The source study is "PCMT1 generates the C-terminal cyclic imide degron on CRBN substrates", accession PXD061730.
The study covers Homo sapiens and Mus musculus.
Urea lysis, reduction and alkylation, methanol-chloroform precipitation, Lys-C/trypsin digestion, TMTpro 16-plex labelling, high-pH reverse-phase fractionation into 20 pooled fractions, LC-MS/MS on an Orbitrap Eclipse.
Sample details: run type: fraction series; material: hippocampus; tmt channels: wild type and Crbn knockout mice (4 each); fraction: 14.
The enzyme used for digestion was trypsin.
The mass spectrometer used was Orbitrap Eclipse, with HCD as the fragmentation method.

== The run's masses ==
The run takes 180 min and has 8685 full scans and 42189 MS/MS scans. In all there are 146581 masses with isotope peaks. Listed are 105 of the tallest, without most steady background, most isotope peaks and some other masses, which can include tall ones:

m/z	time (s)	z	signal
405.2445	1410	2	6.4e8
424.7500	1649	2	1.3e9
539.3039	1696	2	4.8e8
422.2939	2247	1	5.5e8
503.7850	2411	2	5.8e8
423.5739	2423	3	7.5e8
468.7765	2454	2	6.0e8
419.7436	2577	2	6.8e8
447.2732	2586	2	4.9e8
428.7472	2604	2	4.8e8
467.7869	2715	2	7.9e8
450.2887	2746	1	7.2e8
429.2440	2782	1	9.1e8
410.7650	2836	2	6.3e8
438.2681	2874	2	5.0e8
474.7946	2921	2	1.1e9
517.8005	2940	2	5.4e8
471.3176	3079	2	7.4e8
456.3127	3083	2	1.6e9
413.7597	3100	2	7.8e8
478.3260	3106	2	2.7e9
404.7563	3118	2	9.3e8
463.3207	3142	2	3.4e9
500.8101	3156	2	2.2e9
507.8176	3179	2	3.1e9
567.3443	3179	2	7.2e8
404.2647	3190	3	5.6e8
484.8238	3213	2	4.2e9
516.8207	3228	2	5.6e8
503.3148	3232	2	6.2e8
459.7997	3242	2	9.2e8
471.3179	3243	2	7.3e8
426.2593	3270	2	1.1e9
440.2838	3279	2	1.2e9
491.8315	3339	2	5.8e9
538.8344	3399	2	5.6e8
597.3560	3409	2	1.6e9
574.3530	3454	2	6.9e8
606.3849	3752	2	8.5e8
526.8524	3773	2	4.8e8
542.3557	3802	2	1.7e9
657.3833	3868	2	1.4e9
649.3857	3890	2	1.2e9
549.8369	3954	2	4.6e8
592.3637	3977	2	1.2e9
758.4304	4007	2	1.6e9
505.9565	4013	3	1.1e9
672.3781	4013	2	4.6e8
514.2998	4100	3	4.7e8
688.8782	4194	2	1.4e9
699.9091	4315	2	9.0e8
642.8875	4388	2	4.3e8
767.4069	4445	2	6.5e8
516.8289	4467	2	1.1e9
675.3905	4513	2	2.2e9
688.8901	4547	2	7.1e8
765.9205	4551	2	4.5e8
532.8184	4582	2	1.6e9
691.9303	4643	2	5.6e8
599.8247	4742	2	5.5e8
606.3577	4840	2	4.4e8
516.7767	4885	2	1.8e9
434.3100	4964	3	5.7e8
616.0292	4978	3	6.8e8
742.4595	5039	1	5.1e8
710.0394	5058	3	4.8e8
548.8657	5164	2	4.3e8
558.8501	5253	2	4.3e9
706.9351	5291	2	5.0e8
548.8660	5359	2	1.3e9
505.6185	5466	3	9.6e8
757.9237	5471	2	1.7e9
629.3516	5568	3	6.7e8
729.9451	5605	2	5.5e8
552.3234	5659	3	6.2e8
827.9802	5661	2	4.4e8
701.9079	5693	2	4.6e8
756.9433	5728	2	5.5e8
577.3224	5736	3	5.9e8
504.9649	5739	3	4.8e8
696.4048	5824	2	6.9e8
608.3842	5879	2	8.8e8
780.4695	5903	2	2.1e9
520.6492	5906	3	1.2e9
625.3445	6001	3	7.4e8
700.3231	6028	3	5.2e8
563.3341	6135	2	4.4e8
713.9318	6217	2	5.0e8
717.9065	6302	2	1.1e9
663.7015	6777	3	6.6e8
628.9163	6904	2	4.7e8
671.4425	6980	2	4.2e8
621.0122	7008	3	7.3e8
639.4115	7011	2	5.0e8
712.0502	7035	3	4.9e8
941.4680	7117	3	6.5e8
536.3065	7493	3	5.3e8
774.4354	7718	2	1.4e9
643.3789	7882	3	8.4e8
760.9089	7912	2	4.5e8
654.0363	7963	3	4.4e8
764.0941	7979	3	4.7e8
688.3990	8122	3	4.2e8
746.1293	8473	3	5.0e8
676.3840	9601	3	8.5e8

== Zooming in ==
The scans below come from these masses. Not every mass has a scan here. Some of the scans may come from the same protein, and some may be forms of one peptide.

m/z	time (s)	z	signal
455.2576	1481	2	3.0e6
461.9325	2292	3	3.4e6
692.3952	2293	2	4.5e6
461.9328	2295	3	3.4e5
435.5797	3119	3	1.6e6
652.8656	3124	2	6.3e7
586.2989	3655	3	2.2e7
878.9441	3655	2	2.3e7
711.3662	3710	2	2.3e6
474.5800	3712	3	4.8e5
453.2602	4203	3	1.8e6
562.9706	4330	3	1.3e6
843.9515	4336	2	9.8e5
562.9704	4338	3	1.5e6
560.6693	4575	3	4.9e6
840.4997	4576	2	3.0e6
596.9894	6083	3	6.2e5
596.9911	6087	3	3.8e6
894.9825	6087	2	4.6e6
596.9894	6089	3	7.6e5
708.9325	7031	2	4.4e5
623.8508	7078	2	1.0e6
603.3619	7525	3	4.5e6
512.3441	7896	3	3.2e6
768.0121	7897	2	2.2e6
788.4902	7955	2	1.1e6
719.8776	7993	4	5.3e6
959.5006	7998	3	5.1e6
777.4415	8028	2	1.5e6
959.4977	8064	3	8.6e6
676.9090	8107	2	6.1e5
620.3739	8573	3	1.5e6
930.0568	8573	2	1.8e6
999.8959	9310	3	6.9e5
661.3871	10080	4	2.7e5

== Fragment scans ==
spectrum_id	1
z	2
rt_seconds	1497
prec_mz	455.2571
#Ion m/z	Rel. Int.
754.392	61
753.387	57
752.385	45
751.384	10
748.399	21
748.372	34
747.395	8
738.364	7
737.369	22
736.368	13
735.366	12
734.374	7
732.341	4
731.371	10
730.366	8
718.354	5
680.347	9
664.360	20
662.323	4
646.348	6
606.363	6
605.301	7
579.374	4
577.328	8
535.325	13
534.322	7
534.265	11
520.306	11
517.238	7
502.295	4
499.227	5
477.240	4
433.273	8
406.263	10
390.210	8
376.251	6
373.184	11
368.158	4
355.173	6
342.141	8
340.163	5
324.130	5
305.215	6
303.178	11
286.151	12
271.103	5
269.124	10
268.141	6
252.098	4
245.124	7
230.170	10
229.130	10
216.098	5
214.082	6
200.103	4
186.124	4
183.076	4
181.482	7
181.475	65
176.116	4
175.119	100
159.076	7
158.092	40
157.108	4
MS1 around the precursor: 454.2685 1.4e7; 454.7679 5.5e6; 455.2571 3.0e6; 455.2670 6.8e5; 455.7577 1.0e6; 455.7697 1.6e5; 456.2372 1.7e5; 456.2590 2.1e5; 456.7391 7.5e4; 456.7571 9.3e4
Assigned peaks: {"y1 +R": 175.119, "y3 +GA": 303.178, "y4 +S": 390.210, "y5 +S": 477.240, "y6 +G": 534.265, "b1 +[TMTpro]-A": 376.251, "b2 +G": 433.273, "b3 +S": 520.306, "b5 +SG": 664.360, "y1-H2O": 157.108, "y1-NH3": 158.092, "y2-NH3": 229.130, "y3-NH3": 286.151, "y4-NH3": 373.184, "y6-NH3": 517.238, "b3-H2O": 502.295, "b5-H2O": 646.348, "internal SGA": 216.098, "whole tag": 305.215}
First choice: [TMTpro]-AGSSGAR
Confidence: 85%
From: Phospholipid phosphatase-related protein type 4 (Plppr4, Q7TME0)

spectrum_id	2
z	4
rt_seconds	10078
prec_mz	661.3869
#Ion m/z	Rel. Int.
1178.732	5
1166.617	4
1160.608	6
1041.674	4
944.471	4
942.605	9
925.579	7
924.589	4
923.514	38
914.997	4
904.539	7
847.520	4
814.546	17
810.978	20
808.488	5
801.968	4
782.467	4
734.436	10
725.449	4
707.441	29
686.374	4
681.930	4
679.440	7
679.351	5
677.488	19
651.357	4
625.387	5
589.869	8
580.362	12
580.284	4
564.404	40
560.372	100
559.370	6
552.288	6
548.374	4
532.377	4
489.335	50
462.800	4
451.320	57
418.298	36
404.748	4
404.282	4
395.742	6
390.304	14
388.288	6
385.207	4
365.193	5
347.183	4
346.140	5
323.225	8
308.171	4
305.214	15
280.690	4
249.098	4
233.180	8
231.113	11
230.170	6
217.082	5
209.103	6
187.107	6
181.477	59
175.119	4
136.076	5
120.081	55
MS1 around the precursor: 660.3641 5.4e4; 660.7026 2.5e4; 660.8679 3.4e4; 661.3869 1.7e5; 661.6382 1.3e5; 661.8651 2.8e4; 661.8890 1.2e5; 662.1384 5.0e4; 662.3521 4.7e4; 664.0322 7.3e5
Assigned peaks: {"y1 +K[TMTpro]": 451.320, "y2 +L": 564.404, "y3 +L": 677.488, "y4 +H": 814.546, "y5 +Q": 942.605, "y6 +V": 1041.674, "y7 +H": 1178.732, "y7^2": 589.869, "y8^2 +A": 625.387, "y9^2 +L": 681.930, "y10^2 +S": 725.449, "y11^2 +N": 782.467, "y12^2 +G": 810.978, "b1 +[TMTpro]-I": 418.298, "b2 +A": 489.335, "b3 +A": 560.372, "b4 +F": 707.441, "b5 +T": 808.488, "b6 +D": 923.514, "b15^2": 914.997, "y5-NH3": 925.579, "y12-H2O^2": 801.968, "a1": 390.304, "a3": 532.377, "internal AH": 209.103, "internal TD": 217.082, "internal AHV": 308.171, "internal HVQ": 365.193, "imm(F)": 120.081, "whole tag": 305.214}
First choice: [TMTpro]-IAAFTDVGNSLAHVQHLLK[TMTpro]
Confidence: 99%
From: Guanine nucleotide exchange factor DBS (Mcf2l, Q64096)

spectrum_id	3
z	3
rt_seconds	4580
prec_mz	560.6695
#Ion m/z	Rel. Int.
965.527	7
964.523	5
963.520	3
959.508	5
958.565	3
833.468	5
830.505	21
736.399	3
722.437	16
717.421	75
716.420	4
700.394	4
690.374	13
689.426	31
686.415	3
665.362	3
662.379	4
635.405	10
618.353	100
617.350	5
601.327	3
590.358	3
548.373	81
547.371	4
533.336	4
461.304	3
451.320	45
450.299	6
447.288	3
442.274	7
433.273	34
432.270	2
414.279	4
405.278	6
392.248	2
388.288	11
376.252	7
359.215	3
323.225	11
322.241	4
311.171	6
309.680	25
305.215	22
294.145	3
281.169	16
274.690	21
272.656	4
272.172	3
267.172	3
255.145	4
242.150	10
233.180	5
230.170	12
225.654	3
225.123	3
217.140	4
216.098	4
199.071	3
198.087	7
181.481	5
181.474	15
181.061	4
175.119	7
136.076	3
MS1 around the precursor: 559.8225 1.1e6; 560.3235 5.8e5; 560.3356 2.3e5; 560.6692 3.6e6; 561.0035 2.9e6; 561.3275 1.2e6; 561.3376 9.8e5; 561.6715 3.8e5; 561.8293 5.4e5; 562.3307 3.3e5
Assigned peaks: {"y1 +K[TMTpro]": 451.320, "y2 +P": 548.373, "y2^2": 274.690, "y3 +S": 635.405, "y4 +S": 722.437, "b1 +[TMTpro]-Q": 433.273, "b3 +QG": 618.353, "b4 +V": 717.421, "b5 +L": 830.505, "b6 +Q": 958.565, "y5-NH3": 833.468, "b3-NH3": 601.327, "b4-NH3": 700.394, "a1": 405.278, "a2": 533.336, "a3": 590.358, "a4": 689.426, "internal QS-H2O": 198.087, "internal QS": 216.098, "internal LQ": 242.150, "whole tag": 305.215}
First choice: [TMTpro]-QQGVLQSSPK[TMTpro]
Confidence: 99%
From: Phospholipid phosphatase-related protein type 4 (Plppr4, Q7TME0)

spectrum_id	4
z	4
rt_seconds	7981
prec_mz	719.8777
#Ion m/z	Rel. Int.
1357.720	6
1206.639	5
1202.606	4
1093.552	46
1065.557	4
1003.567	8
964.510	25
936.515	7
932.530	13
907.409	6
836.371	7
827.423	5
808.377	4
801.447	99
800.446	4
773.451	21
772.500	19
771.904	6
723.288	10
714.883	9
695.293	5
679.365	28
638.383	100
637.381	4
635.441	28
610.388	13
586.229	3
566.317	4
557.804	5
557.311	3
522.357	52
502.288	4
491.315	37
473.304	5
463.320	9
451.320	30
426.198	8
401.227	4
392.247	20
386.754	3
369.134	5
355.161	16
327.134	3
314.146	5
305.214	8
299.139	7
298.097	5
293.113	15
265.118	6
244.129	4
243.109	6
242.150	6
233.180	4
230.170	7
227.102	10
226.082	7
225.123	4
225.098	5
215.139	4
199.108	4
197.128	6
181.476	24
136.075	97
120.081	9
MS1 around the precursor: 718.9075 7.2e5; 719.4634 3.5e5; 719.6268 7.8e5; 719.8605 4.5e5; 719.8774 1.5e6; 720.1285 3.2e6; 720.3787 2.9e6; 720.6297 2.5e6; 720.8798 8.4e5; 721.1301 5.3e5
Assigned peaks: {"y1 +K[TMTpro]": 451.320, "y2 +A": 522.357, "y3 +L": 635.441, "y4 +H": 772.500, "y4^2": 386.754, "y5 +C[Carbamidomethyl]": 932.530, "y6 +A": 1003.567, "y6^2": 502.288, "y7^2 +Q": 566.317, "y9 +PE": 1357.720, "y9^2": 679.365, "y10^2 +A": 714.883, "y11^2 +N": 771.904, "b1 +[TMTpro]-S": 392.247, "b2 +V": 491.315, "b3 +F": 638.383, "b4 +Y": 801.447, "b5 +Y": 964.510, "b6 +E": 1093.552, "b7 +I": 1206.639, "y7-NH3^2": 557.804, "y12-NH3^2": 827.423, "b2-H2O": 473.304, "a2": 463.320, "a3": 610.388, "a4": 773.451, "a5": 936.515, "a6": 1065.557, "internal PE-CO": 199.108, "internal PE": 227.102, "internal IQ": 242.150, "internal QN": 243.109, "internal YE-CO": 265.118, "internal YE": 293.113, "internal C[Carbamidomethyl]H": 298.097, "internal YY-CO": 299.139, "internal QNA": 314.146, "internal YY": 327.134, "internal PEQ": 355.161, "internal AC[Carbamidomethyl]H": 369.134, "internal APEQ": 426.198, "internal PEQAC[Carbamidomethyl]": 586.229, "internal PEQAC[Carbamidomethyl]H": 723.288, "imm(F)": 120.081, "imm(Y)": 136.075, "whole tag": 305.214}
First choice: [TMTpro]-SVFYYEIQNAPEQAC[Carbamidomethyl]HLAK[TMTpro]
Confidence: 99%
From: 14-3-3 protein gamma (Ywhag, P61982)

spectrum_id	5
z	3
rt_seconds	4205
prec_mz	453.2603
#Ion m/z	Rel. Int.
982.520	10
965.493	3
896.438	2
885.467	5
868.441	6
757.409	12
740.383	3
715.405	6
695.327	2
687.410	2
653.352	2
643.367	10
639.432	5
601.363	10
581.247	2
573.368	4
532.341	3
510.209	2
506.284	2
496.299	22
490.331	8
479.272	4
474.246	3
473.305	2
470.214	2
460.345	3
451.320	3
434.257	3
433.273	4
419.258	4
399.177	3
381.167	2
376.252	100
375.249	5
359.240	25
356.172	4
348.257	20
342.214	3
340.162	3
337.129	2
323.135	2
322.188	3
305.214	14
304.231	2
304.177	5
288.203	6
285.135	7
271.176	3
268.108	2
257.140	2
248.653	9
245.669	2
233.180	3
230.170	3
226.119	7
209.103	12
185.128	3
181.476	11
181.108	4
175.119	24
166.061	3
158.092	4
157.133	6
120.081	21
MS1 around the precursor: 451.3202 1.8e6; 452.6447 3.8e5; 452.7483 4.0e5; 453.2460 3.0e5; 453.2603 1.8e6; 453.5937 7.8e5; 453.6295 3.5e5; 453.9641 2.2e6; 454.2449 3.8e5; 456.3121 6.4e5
Assigned peaks: {"y1 +R": 175.119, "y2 +I": 288.203, "y3 +A": 359.240, "y4 +H": 496.299, "y4^2": 248.653, "y5 +F": 643.367, "y5^2": 322.188, "y6 +N": 757.409, "y7 +Q": 885.467, "y8 +P": 982.520, "b1 +[TMTpro]-A": 376.252, "b2 +P": 473.305, "b3 +Q": 601.363, "b4 +N": 715.405, "y1-NH3": 158.092, "y2-NH3": 271.176, "y3-NH3": 342.214, "y4-NH3": 479.272, "y6-NH3": 740.383, "y7-NH3": 868.441, "y8-NH3": 965.493, "a1": 348.257, "a3": 573.368, "a4": 687.410, "internal AI-CO": 157.133, "internal HA-CO": 181.108, "internal AI": 185.128, "internal HA": 209.103, "internal PQ": 226.119, "internal FH-CO": 257.140, "internal FH": 285.135, "internal PQN": 340.162, "internal FHA": 356.172, "internal NFH": 399.177, "internal NFHA": 470.214, "internal PQNFHA": 695.327, "imm(F)": 120.081, "whole tag": 305.214}
First choice: [TMTpro]-APQNFHAIR
Confidence: 99%
From: Tyrosine-protein kinase receptor TYRO3 (Tyro3, P55144)

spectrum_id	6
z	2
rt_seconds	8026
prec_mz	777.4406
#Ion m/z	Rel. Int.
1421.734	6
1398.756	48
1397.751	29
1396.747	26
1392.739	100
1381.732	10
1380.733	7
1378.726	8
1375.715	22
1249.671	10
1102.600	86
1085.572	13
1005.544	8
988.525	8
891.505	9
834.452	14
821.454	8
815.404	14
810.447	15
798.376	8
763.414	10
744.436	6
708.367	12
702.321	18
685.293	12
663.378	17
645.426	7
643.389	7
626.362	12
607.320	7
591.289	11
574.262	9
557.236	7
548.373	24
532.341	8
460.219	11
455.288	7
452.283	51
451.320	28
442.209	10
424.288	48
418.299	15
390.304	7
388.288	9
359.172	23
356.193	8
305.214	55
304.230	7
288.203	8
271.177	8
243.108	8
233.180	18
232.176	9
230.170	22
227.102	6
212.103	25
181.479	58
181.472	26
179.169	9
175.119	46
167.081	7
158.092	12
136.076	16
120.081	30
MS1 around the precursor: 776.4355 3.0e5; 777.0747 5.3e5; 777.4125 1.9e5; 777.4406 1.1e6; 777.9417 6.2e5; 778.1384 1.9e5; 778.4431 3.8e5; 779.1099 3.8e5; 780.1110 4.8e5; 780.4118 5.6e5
Assigned peaks: {"y1 +R": 175.119, "y2 +L": 288.203, "y5 +NQL": 643.389, "y6 +T": 744.436, "y7 +F": 891.505, "y8 +N": 1005.544, "y9 +P": 1102.600, "b1 +[TMTpro]-F": 452.283, "b3 +PN": 663.378, "b4 +F": 810.447, "y1-NH3": 158.092, "y2-NH3": 271.177, "y5-NH3": 626.362, "y8-NH3": 988.525, "y9-NH3": 1085.572, "a1": 424.288, "internal NQL": 356.193, "internal PNF": 359.172, "internal PNFT": 460.219, "internal PNFTN": 574.262, "internal PNFTNQ": 702.321, "imm(F)": 120.081, "whole tag": 305.214}
First choice: [TMTpro]-FPNFTNQLLR
Confidence: 99%
From: Trafficking protein particle complex subunit 11 (Trappc11, B2RXC1)

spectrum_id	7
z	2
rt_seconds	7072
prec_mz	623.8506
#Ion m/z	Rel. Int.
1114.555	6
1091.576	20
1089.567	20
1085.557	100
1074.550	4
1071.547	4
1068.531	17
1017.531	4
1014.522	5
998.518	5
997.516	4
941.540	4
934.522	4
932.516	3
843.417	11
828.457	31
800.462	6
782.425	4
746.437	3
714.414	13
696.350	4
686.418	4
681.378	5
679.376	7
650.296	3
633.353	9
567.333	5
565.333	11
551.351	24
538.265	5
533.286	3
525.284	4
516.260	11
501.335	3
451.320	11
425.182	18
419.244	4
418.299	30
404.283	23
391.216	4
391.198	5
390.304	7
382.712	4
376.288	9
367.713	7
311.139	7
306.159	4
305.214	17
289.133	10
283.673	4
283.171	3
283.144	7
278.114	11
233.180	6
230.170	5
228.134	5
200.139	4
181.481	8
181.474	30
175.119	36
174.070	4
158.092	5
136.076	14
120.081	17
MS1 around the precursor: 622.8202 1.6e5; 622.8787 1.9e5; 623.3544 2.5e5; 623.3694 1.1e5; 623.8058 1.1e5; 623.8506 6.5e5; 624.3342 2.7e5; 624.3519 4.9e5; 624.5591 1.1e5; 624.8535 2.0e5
Assigned peaks: {"y1 +R": 175.119, "y2 +M": 306.159, "y3 +I": 419.244, "y4 +N": 533.286, "y5 +Y": 696.350, "y6 +F": 843.417, "b1 +[TMTpro]-V": 404.283, "b2 +F": 551.351, "b3 +Y": 714.414, "b4 +N": 828.457, "b5 +I": 941.540, "y1-NH3": 158.092, "y2-NH3": 289.133, "y4-NH3": 516.260, "a1": 376.288, "a3": 686.418, "a4": 800.462, "internal YNI": 391.198, "internal FYN": 425.182, "internal FYNI": 538.265, "imm(F)": 120.081, "imm(Y)": 136.076, "whole tag": 305.214}
First choice: [TMTpro]-VFYNIMR
Confidence: 99%
From: Epoxide hydrolase 1 (Ephx1, Q9D379)

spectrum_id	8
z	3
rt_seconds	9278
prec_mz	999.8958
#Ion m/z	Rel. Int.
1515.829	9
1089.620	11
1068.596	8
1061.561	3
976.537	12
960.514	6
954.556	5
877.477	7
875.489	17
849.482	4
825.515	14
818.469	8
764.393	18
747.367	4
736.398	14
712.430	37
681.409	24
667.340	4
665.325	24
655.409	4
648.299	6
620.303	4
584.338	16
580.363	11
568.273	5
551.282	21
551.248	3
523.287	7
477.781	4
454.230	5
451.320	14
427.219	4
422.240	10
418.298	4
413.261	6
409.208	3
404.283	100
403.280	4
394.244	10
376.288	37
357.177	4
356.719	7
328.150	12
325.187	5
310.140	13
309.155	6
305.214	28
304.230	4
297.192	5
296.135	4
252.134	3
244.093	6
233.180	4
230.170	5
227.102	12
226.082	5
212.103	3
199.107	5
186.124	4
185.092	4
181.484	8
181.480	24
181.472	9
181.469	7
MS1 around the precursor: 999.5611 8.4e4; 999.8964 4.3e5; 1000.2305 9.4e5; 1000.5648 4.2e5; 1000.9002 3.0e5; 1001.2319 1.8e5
Assigned peaks: {"y1 +K[TMTpro]": 451.320, "y2 +E": 580.363, "y3 +T": 681.409, "y4 +H": 818.469, "y5 +G": 875.489, "y6 +T": 976.537, "y7 +L": 1089.620, "y11": 1515.829, "b1 +[TMTpro]-V": 404.283, "b4 +PPG": 655.409, "b5 +G": 712.430, "b6 +L": 825.515, "b7 +E": 954.556, "b8 +N": 1068.596, "a1": 376.288, "internal TP": 199.107, "internal PGG": 212.103, "internal EN-H2O": 226.082, "internal PE": 227.102, "internal EN": 244.093, "internal PPG": 252.134, "internal TGH": 296.135, "internal PPGG": 309.155, "internal TPE-H2O": 310.140, "internal PGGL": 325.187, "internal TPE": 328.150, "internal LEN": 357.177, "internal PPGGL": 422.240, "internal PETV": 427.219, "internal PGGLE": 454.230, "internal PPGGLE": 551.282, "internal PGGLEN": 568.273, "whole tag": 305.214}
First choice: [TMTpro]-VPPGGLENVLTTPETVLTGHTEK[TMTpro]
Confidence: 99%
From: Coronin-7 (Coro7, Q9D2V7)

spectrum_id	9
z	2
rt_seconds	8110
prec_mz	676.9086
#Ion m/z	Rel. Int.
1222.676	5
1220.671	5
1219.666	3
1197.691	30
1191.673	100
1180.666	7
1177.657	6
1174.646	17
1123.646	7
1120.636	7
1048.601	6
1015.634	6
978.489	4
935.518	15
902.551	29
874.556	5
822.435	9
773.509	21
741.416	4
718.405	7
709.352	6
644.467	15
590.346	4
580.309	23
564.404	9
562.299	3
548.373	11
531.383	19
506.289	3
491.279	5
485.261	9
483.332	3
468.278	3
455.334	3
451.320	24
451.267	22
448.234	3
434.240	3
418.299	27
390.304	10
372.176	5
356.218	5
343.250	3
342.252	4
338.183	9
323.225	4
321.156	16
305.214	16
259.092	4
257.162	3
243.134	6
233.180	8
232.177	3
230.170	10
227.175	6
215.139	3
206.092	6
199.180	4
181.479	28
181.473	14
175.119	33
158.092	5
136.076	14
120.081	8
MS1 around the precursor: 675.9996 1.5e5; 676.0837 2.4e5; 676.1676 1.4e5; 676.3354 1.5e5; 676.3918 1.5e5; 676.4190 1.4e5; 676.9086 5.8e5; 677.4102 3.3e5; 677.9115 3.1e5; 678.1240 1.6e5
Assigned peaks: {"y1 +R": 175.119, "y2 +Y": 338.183, "y3 +I": 451.267, "y4 +E": 580.309, "y5 +E": 709.352, "y6 +L": 822.435, "y7 +L": 935.518, "b1 +[TMTpro]-L": 418.299, "b2 +L": 531.383, "b3 +L": 644.467, "b4 +E": 773.509, "b5 +E": 902.551, "b6 +I": 1015.634, "y1-NH3": 158.092, "y2-NH3": 321.156, "y3-NH3": 434.240, "y4-H2O": 562.299, "a1": 390.304, "a5": 874.556, "internal LLE": 356.218, "internal LEE": 372.176, "internal LLEE": 485.261, "imm(Y)": 136.076, "whole tag": 305.214}
First choice: [TMTpro]-LLLEEIYR
Confidence: 99%
From: RNA 3'-terminal phosphate cyclase-like protein (Rcl1, Q9JJT0)

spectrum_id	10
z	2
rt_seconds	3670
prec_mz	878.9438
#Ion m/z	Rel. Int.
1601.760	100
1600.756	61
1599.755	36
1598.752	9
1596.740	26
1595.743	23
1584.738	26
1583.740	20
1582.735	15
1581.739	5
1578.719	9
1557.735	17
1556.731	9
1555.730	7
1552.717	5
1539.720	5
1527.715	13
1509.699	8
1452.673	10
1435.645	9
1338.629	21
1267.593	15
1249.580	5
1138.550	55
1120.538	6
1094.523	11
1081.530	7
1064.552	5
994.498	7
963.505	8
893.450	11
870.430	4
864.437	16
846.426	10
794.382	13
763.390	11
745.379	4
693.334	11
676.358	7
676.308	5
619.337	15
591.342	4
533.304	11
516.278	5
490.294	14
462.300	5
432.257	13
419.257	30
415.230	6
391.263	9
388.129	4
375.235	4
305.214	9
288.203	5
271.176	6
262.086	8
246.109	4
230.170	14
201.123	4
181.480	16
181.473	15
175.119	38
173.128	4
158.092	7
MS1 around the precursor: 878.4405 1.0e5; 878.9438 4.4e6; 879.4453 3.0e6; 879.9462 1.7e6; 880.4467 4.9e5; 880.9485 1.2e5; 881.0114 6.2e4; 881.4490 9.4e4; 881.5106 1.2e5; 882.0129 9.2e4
Assigned peaks: {"y1 +R": 175.119, "y2 +I": 288.203, "y3 +S": 375.235, "y4 +G": 432.257, "y5 +T": 533.304, "y6 +C[Carbamidomethyl]": 693.334, "y7 +T": 794.382, "y8 +V": 893.450, "y9 +T": 994.498, "y10 +S": 1081.530, "y11 +G": 1138.550, "y12 +E": 1267.593, "y13 +A": 1338.629, "b1 +[TMTpro]-N": 419.257, "b2 +A": 490.294, "b3 +E": 619.337, "b4 +G": 676.358, "b5 +S": 763.390, "b6 +T": 864.437, "b7 +V": 963.505, "b8 +T": 1064.552, "y1-NH3": 158.092, "y2-NH3": 271.176, "y4-NH3": 415.230, "y5-NH3": 516.278, "y6-NH3": 676.308, "y11-H2O": 1120.538, "y12-H2O": 1249.580, "b5-H2O": 745.379, "b6-H2O": 846.426, "a1": 391.263, "a2": 462.300, "a3": 591.342, "parent-NH3^2": 870.430, "internal TV-CO": 173.128, "internal TV": 201.123, "internal GST": 246.109, "internal TC[Carbamidomethyl]": 262.086, "whole tag": 305.214}
First choice: [TMTpro]-NAEGSTVTC[Carbamidomethyl]TGSIR
Confidence: 99%
From: Phospholipid phosphatase-related protein type 4 (Plppr4, Q7TME0)

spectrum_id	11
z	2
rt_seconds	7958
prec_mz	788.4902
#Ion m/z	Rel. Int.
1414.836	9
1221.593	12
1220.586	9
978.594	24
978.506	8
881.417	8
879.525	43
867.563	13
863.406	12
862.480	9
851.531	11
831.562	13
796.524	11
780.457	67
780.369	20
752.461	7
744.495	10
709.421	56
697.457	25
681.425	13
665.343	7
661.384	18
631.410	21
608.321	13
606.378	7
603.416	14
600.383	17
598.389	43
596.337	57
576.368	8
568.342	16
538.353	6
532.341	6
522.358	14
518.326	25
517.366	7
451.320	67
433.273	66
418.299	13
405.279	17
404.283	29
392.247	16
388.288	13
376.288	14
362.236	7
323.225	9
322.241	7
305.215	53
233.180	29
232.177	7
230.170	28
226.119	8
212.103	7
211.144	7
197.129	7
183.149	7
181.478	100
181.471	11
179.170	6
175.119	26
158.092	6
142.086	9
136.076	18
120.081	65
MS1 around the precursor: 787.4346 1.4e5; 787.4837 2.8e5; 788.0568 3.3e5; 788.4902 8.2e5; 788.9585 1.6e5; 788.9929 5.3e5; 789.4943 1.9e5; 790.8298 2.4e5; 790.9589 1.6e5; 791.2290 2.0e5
Assigned peaks: {"y1 +K[TMTpro]": 451.320, "y2 +F": 598.389, "y3 +V": 697.457, "y4 +V": 796.524, "y5 +A": 867.563, "b1 +[TMTpro]-Q": 433.273, "b2 +Y": 596.337, "b3 +L": 709.421, "b4 +A": 780.457, "b5 +V": 879.525, "b6 +V": 978.594, "a1": 405.279, "a2": 568.342, "a3": 681.425, "a4": 752.461, "a5": 851.531, "imm(F)": 120.081, "imm(Y)": 136.076, "whole tag": 305.215}
First choice: [TMTpro]-QYLAVVFK[TMTpro]
Confidence: 99%
From: WD repeat-containing protein 11 (Wdr11, Q8K1X1)

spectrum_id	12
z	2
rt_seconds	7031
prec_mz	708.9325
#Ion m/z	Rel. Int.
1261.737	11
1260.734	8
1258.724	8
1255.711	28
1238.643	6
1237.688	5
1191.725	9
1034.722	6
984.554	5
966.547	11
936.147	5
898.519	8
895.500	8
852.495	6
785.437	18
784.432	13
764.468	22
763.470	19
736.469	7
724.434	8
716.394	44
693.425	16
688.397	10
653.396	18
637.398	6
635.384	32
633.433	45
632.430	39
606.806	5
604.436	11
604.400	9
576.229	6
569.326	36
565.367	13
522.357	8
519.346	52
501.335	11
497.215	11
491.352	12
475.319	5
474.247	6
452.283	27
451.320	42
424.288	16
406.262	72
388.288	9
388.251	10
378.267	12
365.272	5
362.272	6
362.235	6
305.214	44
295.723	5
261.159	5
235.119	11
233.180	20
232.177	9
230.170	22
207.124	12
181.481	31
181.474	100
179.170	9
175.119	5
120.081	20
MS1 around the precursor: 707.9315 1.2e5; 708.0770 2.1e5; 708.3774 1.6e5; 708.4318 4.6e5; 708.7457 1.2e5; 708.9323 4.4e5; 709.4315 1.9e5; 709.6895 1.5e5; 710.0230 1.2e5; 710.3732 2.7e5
Assigned peaks: {"y1 +K[TMTpro]": 451.320, "y2 +A": 522.357, "y3 +M": 653.396, "y4 +A": 724.434, "y5 +Q": 852.495, "b1 +[TMTpro]-F": 452.283, "b2 +L": 565.367, "b3 +Q": 693.425, "b4 +A": 764.468, "b5 +M": 895.500, "b6 +A": 966.547, "y3-H2O": 635.384, "a1": 424.288, "a4": 736.469, "imm(F)": 120.081, "whole tag": 305.214}
First choice: [TMTpro]-FLQAMAK[TMTpro]
Confidence: 99%
From: Integrator complex subunit 8 (Ints8, A0ABA7IW21)

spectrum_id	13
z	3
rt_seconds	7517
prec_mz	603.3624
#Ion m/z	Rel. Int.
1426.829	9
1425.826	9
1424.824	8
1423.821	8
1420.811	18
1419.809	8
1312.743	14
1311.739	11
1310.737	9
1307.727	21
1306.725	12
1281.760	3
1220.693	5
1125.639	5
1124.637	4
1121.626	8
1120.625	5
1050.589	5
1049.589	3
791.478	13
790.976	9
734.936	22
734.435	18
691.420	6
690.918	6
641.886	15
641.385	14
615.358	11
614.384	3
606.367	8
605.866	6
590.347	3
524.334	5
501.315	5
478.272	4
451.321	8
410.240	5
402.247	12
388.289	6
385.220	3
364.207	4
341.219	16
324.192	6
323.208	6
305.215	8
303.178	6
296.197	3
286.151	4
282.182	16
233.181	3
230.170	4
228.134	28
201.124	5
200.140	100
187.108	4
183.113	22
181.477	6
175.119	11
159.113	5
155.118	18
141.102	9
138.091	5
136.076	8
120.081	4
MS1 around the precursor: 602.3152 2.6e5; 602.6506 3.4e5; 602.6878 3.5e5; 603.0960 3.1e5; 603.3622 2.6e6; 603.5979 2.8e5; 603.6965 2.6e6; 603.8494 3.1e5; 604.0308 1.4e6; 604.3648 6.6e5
Assigned peaks: {"y1 +R": 175.119, "y3 +GA": 303.178, "y4 +V": 402.247, "y5 +V": 501.315, "y6 +N": 615.358, "y7^2 +K[TMTpro]": 524.334, "y8^2 +Y": 605.866, "y9 +A": 1281.760, "y9^2": 641.385, "y10^2 +V": 690.918, "y11^2 +S": 734.435, "y12^2 +L": 790.976, "b2 +NL": 228.134, "b3 +L": 341.219, "y3-NH3": 286.151, "y4-NH3": 385.220, "b3-H2O": 323.208, "b3-NH3": 324.192, "b4-H2O": 410.240, "a2": 200.140, "internal SV-CO": 159.113, "internal LS-H2O": 183.113, "internal SV": 187.108, "internal LS": 201.124, "imm(Y)": 136.076, "whole tag": 305.215, "y8^2 iso1": 606.367, "y9^2 iso1": 641.886, "y10^2 iso1": 691.420, "y11^2 iso1": 734.936, "y12^2 iso1": 791.478}
First choice: NLLSVAYK[TMTpro]NVVGAR
Confidence: 99%
From: 14-3-3 protein gamma (Ywhag, P61982) (or a close relative)

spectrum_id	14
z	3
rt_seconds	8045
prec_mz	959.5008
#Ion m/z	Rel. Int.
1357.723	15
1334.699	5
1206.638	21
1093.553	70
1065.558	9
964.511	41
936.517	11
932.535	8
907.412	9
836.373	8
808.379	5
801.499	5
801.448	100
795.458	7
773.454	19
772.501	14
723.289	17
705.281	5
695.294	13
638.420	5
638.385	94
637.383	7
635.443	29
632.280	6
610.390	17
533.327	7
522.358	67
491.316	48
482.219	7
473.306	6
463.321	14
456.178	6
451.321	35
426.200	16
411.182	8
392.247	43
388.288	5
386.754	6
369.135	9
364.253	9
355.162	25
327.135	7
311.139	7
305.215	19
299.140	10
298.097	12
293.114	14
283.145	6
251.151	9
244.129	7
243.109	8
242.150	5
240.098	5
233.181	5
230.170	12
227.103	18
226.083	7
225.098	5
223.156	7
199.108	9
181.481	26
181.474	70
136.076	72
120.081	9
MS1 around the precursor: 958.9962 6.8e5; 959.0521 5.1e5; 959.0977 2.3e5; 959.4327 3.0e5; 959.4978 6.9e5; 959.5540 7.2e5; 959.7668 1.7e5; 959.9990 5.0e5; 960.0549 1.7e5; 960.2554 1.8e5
The same neutral mass as scan 4, at another charge. The peaks in common include scan 4's b7, y1, y2, y3, y4, y4^2, y5 and y9.
Assigned peaks: {"y1 +K[TMTpro]": 451.321, "y2 +A": 522.358, "y3 +L": 635.443, "y4 +H": 772.501, "y4^2": 386.754, "y5 +C[Carbamidomethyl]": 932.535, "y9": 1357.723, "b1 +[TMTpro]-S": 392.247, "b2 +V": 491.316, "b3 +F": 638.385, "b4 +Y": 801.448, "b5 +Y": 964.511, "b6 +E": 1093.553, "b7 +I": 1206.638, "b8 +Q": 1334.699, "b2-H2O": 473.306, "a1": 364.253, "a2": 463.321, "a3": 610.390, "a4": 773.454, "a5": 936.517, "a6": 1065.558, "internal PE-CO": 199.108, "internal HL-CO": 223.156, "internal PE": 227.103, "internal IQ": 242.150, "internal QN": 243.109, "internal HL": 251.151, "internal FY-CO": 283.145, "internal YE": 293.114, "internal C[Carbamidomethyl]H": 298.097, "internal YY-CO": 299.140, "internal FY": 311.139, "internal YY": 327.135, "internal PEQ": 355.162, "internal AC[Carbamidomethyl]H": 369.135, "internal C[Carbamidomethyl]HL": 411.182, "internal APEQ": 426.200, "internal YYE": 456.178, "internal AC[Carbamidomethyl]HL": 482.219, "internal PEQAC[Carbamidomethyl]H": 723.289, "imm(F)": 120.081, "imm(Y)": 136.076, "whole tag": 305.215}
First choice: [TMTpro]-SVFYYEIQNAPEQAC[Carbamidomethyl]HLAK[TMTpro]
Confidence: 99%
From: 14-3-3 protein gamma (Ywhag, P61982)

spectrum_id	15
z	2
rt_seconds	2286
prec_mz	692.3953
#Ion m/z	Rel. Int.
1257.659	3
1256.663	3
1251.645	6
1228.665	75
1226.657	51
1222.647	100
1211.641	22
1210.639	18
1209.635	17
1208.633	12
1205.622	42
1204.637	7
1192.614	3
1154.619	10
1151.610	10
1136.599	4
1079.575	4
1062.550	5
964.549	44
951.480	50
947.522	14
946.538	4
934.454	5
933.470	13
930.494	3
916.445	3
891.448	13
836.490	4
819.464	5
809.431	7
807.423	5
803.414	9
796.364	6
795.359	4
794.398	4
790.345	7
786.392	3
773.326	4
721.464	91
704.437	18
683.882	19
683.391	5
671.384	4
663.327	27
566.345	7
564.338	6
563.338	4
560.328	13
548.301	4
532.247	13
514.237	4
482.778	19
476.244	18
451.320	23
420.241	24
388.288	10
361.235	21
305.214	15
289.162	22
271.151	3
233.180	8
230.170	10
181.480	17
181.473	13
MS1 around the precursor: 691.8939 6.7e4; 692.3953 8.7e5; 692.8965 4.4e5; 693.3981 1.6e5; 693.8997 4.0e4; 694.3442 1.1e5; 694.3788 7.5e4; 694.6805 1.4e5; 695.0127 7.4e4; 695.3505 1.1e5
Assigned peaks: {"y1 +K[TMTpro]": 451.320, "y4 +GGR": 721.464, "y4^2": 361.235, "y5 +D": 836.490, "y6 +Q": 964.549, "y6^2": 482.778, "b1 +[TMTpro]-D": 420.241, "b2 +Q": 548.301, "b3 +D": 663.327, "b6 +GGR": 933.470, "y4-NH3": 704.437, "y5-NH3": 819.464, "y6-H2O": 946.538, "y6-NH3": 947.522, "b6-NH3": 916.445, "parent-H2O^2": 683.391, "parent-NH3^2": 683.882, "internal GGR": 271.151, "whole tag": 305.214}
First choice: [TMTpro]-DQDGGRK[TMTpro]
Confidence: 98%
From: Small ribosomal subunit protein eS19 (Rps19, Q9CZX8)

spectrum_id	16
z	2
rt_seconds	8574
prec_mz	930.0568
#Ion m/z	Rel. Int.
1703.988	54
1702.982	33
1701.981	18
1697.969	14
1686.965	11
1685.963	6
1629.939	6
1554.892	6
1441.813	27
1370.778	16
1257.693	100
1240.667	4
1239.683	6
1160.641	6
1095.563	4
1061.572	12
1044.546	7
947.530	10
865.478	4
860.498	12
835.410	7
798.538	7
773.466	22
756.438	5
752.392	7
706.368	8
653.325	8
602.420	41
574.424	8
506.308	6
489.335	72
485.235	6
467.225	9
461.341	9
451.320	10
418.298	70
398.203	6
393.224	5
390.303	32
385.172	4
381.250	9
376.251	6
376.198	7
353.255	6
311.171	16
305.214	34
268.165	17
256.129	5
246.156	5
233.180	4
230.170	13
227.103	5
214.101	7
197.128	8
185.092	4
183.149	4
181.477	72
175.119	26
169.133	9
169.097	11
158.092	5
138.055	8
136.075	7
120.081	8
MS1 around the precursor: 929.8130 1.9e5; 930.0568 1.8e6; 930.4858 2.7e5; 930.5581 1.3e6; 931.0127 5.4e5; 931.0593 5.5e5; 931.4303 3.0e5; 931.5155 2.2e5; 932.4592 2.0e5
Assigned peaks: {"y1 +R": 175.119, "y2 +A": 246.156, "y3 +F": 393.224, "y4 +I": 506.308, "y7 +PAV": 773.466, "y8 +S": 860.498, "y9 +S": 947.530, "y10 +N": 1061.572, "y11 +V": 1160.641, "y12 +P": 1257.693, "y13 +L": 1370.778, "y14 +A": 1441.813, "b1 +[TMTpro]-L": 418.298, "b2 +A": 489.335, "b3 +L": 602.420, "b5 +PV": 798.538, "y1-NH3": 158.092, "y3-NH3": 376.198, "y7-NH3": 756.438, "y10-NH3": 1044.546, "y12-H2O": 1239.683, "y12-NH3": 1240.667, "a1": 390.303, "a2": 461.341, "a3": 574.424, "internal PA": 169.097, "internal PV-CO": 169.133, "internal SP": 185.092, "internal PV": 197.128, "internal SPA": 256.129, "internal PAV": 268.165, "internal PVN": 311.171, "internal ALPV": 381.250, "internal PVNS": 398.203, "internal PVNSS": 485.235, "imm(F)": 120.081, "whole tag": 305.214}
First choice: [TMTpro]-LALPVNSSPAVIFAR
Confidence: 99%
From: Choline O-acetyltransferase (CHAT, P28329, Homo sapiens)

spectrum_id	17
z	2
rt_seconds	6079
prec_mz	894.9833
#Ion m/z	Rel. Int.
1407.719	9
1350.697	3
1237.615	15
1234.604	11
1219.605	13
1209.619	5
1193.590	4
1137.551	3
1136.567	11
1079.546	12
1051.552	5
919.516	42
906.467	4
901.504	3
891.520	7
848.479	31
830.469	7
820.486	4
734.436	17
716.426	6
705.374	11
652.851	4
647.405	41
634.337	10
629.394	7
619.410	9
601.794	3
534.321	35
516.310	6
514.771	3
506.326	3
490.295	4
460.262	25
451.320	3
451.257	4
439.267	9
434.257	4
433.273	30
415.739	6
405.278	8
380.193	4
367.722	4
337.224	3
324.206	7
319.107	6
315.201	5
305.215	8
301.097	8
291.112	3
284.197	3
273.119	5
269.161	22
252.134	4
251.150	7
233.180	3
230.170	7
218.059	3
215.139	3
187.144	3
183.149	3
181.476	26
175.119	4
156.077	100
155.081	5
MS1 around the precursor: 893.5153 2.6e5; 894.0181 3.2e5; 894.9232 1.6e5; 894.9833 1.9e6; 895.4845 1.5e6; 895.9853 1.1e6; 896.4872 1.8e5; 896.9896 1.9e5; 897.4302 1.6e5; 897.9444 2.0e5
Assigned peaks: {"y1 +H": 156.077, "y2 +I": 269.161, "y4 +GL": 439.267, "b1 +[TMTpro]-Q": 433.273, "b2 +T": 534.321, "b3 +I": 647.405, "b4 +S": 734.436, "b5 +N": 848.479, "b6 +A": 919.516, "b7 +C[Carbamidomethyl]": 1079.546, "b8 +G": 1136.567, "b9 +T": 1237.615, "b10 +I": 1350.697, "b11 +G": 1407.719, "y2-H2O": 251.150, "b2-H2O": 516.310, "b3-H2O": 629.394, "b4-H2O": 716.426, "b5-H2O": 830.469, "b6-H2O": 901.504, "b9-H2O": 1219.605, "a1": 405.278, "a2": 506.326, "a3": 619.410, "a5": 820.486, "a6": 891.520, "a7": 1051.552, "a9": 1209.619, "internal TI-CO": 187.144, "internal TI": 215.139, "internal C[Carbamidomethyl]G": 218.059, "internal SNA": 273.119, "internal IGL": 284.197, "internal C[Carbamidomethyl]GT-H2O": 301.097, "internal C[Carbamidomethyl]GT": 319.107, "whole tag": 305.215}
First choice: [TMTpro]-QTISNAC[Carbamidomethyl]GTIGLIH
Confidence: 99%
From: Ubiquitin carboxyl-terminal hydrolase isozyme L3 (Uchl3, Q9JKB1)

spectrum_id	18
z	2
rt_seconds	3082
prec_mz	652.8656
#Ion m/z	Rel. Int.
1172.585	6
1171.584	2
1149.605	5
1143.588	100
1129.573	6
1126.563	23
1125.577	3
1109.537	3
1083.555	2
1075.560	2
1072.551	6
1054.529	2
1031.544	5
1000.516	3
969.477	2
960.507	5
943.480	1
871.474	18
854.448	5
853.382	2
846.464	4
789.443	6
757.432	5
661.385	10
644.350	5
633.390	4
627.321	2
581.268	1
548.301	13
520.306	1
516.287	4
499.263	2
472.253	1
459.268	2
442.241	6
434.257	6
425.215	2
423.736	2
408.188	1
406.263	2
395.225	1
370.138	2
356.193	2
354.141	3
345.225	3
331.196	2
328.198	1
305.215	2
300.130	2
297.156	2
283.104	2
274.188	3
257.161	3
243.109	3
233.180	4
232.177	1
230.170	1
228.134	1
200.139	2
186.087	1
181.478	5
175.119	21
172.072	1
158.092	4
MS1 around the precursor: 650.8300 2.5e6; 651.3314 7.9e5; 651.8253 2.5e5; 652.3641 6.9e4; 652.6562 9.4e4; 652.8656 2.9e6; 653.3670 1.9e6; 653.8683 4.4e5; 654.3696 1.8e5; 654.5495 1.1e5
Assigned peaks: {"y1 +R": 175.119, "y2 +V": 274.188, "y3 +A": 345.225, "y4 +N": 459.268, "y5 +G": 516.287, "y6 +Q": 644.350, "y7 +L": 757.432, "y8 +N": 871.474, "b1 +[TMTpro]-E": 434.257, "b2 +N": 548.301, "b3 +L": 661.385, "b4 +Q": 789.443, "b5 +G": 846.464, "b6 +N": 960.507, "b7 +A": 1031.544, "y1-NH3": 158.092, "y2-NH3": 257.161, "y3-NH3": 328.198, "y4-NH3": 442.241, "y5-NH3": 499.263, "y6-NH3": 627.321, "y8-NH3": 854.448, "b6-NH3": 943.480, "a1": 406.263, "a2": 520.306, "a3": 633.390, "internal GN": 172.072, "internal QG": 186.087, "internal NL-CO": 200.139, "internal NL": 228.134, "internal GNA": 243.109, "internal QGN": 300.130, "internal NLQ": 356.193, "whole tag": 305.215}
First choice: [TMTpro]-ENLQGNAVR
Confidence: 99%
From: Ethanolamine-phosphate phospho-lyase (Etnppl, Q8BWU8)

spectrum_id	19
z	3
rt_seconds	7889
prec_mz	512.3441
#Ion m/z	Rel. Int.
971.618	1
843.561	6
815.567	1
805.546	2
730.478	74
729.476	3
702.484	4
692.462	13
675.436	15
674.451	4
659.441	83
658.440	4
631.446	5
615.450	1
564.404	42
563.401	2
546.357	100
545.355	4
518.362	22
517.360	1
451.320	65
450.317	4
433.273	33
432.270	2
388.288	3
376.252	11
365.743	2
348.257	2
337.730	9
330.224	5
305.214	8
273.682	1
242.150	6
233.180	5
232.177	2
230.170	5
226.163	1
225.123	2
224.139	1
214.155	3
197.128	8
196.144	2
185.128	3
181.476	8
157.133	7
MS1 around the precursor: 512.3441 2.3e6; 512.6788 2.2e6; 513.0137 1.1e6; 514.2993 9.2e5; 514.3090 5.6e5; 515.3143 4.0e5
Assigned peaks: {"y1 +K[TMTpro]": 451.320, "y1^2": 226.163, "y2 +L": 564.404, "y3 +Q": 692.462, "y4 +I": 805.546, "b1 +[TMTpro]-A": 376.252, "b2 +G": 433.273, "b3 +I": 546.357, "b4 +L": 659.441, "b5 +A": 730.478, "b6 +I": 843.561, "b7 +Q": 971.618, "y3-H2O": 674.451, "y3-NH3": 675.436, "a1": 348.257, "a3": 518.362, "a4": 631.446, "a5": 702.484, "a6": 815.567, "internal LA-CO": 157.133, "internal LA": 185.128, "internal IQ-CO": 214.155, "internal IQ": 242.150, "whole tag": 305.214}
First choice: [TMTpro]-AGILAIQLK[TMTpro]
Confidence: 99%
From: Trafficking protein particle complex subunit 11 (Trappc11, B2RXC1)

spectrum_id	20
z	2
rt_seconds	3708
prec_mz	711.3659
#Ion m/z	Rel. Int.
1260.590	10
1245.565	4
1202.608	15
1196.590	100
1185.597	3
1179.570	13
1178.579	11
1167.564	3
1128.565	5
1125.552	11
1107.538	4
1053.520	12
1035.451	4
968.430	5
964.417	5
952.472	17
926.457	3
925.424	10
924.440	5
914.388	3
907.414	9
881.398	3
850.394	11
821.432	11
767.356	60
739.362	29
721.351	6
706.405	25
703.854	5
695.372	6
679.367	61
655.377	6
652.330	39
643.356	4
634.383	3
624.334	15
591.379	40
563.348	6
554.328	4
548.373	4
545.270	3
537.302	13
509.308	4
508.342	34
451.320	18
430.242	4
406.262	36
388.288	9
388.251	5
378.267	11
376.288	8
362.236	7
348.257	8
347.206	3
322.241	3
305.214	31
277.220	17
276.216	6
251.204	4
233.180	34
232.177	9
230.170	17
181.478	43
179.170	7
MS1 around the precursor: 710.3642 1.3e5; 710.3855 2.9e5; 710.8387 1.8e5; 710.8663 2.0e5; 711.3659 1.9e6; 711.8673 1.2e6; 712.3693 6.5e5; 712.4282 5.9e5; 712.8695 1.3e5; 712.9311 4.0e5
Assigned peaks: {"y1 +K[TMTpro]": 451.320, "y2 +G": 508.342, "y3 +M[Oxidation]": 655.377, "b1 +[TMTpro]-T": 406.262, "b2 +M": 537.302, "b3 +D": 652.330, "b4 +D": 767.356, "b5 +M[Oxidation]": 914.388, "y3-CH4SO": 591.379, "y4-CH4SO": 706.405, "y5-CH4SO": 821.432, "y6-CH4SO": 952.472, "b5-CH4SO": 850.394, "b6-CH4SO": 907.414, "a1": 378.267, "a2": 509.308, "a3": 624.334, "a4": 739.362, "parent-CH4SO^2": 679.367, "whole tag": 305.214}
First choice: [TMTpro]-TMDDM[Oxidation]GK[TMTpro]
Confidence: 99%
From: Amine oxidase [flavin-containing] A (Maoa, Q64133)

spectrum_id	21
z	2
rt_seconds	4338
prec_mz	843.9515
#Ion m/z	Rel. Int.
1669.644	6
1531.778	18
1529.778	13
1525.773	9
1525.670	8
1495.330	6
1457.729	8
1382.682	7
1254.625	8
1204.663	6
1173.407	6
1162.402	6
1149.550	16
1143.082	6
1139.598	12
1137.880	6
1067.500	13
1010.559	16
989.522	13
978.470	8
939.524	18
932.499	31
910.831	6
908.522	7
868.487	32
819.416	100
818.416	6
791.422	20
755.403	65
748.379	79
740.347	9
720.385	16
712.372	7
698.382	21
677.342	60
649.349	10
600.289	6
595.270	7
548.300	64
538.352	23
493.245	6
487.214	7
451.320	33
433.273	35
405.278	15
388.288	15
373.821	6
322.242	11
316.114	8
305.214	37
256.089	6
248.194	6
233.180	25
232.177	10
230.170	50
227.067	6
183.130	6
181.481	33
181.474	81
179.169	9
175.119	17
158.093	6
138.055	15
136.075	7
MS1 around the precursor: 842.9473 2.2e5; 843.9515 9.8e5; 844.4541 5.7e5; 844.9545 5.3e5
Assigned peaks: {"y1 +K[TMTpro]": 451.320, "y2 +S": 538.352, "y3 +C[Carbamidomethyl]": 698.382, "y4 +G": 755.403, "y5 +L": 868.487, "y6 +A": 939.524, "y7 +A": 1010.559, "y8 +E": 1139.598, "y9 +D": 1254.625, "b1 +[TMTpro]-Q": 433.273, "b2 +D": 548.300, "b3 +E": 677.342, "b4 +A": 748.379, "b5 +A": 819.416, "b6 +L": 932.499, "b7 +G": 989.522, "b8 +C[Carbamidomethyl]": 1149.550, "a1": 405.278, "a3": 649.349, "a4": 720.385, "a5": 791.422, "internal DEA": 316.114, "whole tag": 305.214}
First choice: [TMTpro]-QDEAALGC[Carbamidomethyl]SK[TMTpro]
Confidence: 99%
From: Ectopic P granules protein 5 homolog (Epg5, Q80TA9)

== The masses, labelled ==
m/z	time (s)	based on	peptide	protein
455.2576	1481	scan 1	[TMTpro]-AGSSGAR	Plppr4
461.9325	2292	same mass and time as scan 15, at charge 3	[TMTpro]-DQDGGRK[TMTpro]	Rps19
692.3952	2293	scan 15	[TMTpro]-DQDGGRK[TMTpro]	Rps19
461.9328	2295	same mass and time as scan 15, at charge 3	[TMTpro]-DQDGGRK[TMTpro]	Rps19
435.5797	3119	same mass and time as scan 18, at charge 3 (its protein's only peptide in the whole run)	[TMTpro]-ENLQGNAVR	Etnppl (rests on one peptide)
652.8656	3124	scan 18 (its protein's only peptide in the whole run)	[TMTpro]-ENLQGNAVR	Etnppl (rests on one peptide)
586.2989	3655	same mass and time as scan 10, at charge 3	[TMTpro]-NAEGSTVTC[Carbamidomethyl]TGSIR	Plppr4
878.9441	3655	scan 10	[TMTpro]-NAEGSTVTC[Carbamidomethyl]TGSIR	Plppr4
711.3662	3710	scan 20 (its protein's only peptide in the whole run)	[TMTpro]-TMDDM[Oxidation]GK[TMTpro]	Maoa (rests on one peptide)
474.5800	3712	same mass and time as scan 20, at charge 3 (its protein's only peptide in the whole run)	[TMTpro]-TMDDM[Oxidation]GK[TMTpro]	Maoa (rests on one peptide)
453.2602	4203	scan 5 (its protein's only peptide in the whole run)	[TMTpro]-APQNFHAIR	Tyro3 (rests on one peptide)
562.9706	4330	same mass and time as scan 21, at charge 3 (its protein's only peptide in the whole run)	[TMTpro]-QDEAALGC[Carbamidomethyl]SK[TMTpro]	Epg5 (rests on one peptide)
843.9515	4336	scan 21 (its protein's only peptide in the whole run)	[TMTpro]-QDEAALGC[Carbamidomethyl]SK[TMTpro]	Epg5 (rests on one peptide)
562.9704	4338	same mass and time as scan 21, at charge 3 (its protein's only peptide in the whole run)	[TMTpro]-QDEAALGC[Carbamidomethyl]SK[TMTpro]	Epg5 (rests on one peptide)
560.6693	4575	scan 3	[TMTpro]-QQGVLQSSPK[TMTpro]	Plppr4
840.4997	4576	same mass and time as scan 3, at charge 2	[TMTpro]-QQGVLQSSPK[TMTpro]	Plppr4
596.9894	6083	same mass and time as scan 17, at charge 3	[TMTpro]-QTISNAC[Carbamidomethyl]GTIGLIH	Uchl3
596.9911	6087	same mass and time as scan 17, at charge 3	[TMTpro]-QTISNAC[Carbamidomethyl]GTIGLIH	Uchl3
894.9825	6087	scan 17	[TMTpro]-QTISNAC[Carbamidomethyl]GTIGLIH	Uchl3
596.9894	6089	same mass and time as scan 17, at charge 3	[TMTpro]-QTISNAC[Carbamidomethyl]GTIGLIH	Uchl3
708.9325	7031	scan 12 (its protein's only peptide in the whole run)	[TMTpro]-FLQAMAK[TMTpro]	Ints8 (rests on one peptide)
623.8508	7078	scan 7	[TMTpro]-VFYNIMR	Ephx1
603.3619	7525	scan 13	NLLSVAYK[TMTpro]NVVGAR	Ywhag (or a close relative)
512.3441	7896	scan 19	[TMTpro]-AGILAIQLK[TMTpro]	Trappc11
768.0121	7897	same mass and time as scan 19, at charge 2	[TMTpro]-AGILAIQLK[TMTpro]	Trappc11
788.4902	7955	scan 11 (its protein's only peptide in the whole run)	[TMTpro]-QYLAVVFK[TMTpro]	Wdr11 (rests on one peptide)
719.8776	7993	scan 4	[TMTpro]-SVFYYEIQNAPEQAC[Carbamidomethyl]HLAK[TMTpro]	Ywhag
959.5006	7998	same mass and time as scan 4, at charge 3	[TMTpro]-SVFYYEIQNAPEQAC[Carbamidomethyl]HLAK[TMTpro]	Ywhag
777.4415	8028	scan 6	[TMTpro]-FPNFTNQLLR	Trappc11
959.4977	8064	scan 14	[TMTpro]-SVFYYEIQNAPEQAC[Carbamidomethyl]HLAK[TMTpro]	Ywhag
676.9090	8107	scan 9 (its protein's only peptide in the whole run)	[TMTpro]-LLLEEIYR	Rcl1 (rests on one peptide)
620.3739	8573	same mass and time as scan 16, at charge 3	[TMTpro]-LALPVNSSPAVIFAR	CHAT
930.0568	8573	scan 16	[TMTpro]-LALPVNSSPAVIFAR	CHAT
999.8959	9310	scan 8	[TMTpro]-VPPGGLENVLTTPETVLTGHTEK[TMTpro]	Coro7
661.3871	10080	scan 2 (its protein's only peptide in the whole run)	[TMTpro]-IAAFTDVGNSLAHVQHLLK[TMTpro]	Mcf2l (rests on one peptide)

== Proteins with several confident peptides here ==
- Scans 1, 3 and 10: 3 peptides of Phospholipid phosphatase-related protein type 4 (Plppr4, Q7TME0). These scans cover residues 4-10 and 587-610 of its 766 residues.
- Scans 4, 13 and 14: 2 peptides of 14-3-3 protein gamma (Ywhag, P61982). These scans cover residues 43-56 and 180-198 of its 247 residues. 1 of the peptides could also come from a close relative.
- Scans 6 and 19: 2 peptides of Trafficking protein particle complex subunit 11 (Trappc11, B2RXC1). These scans cover residues 414-422 and 1100-1109 of its 1133 residues.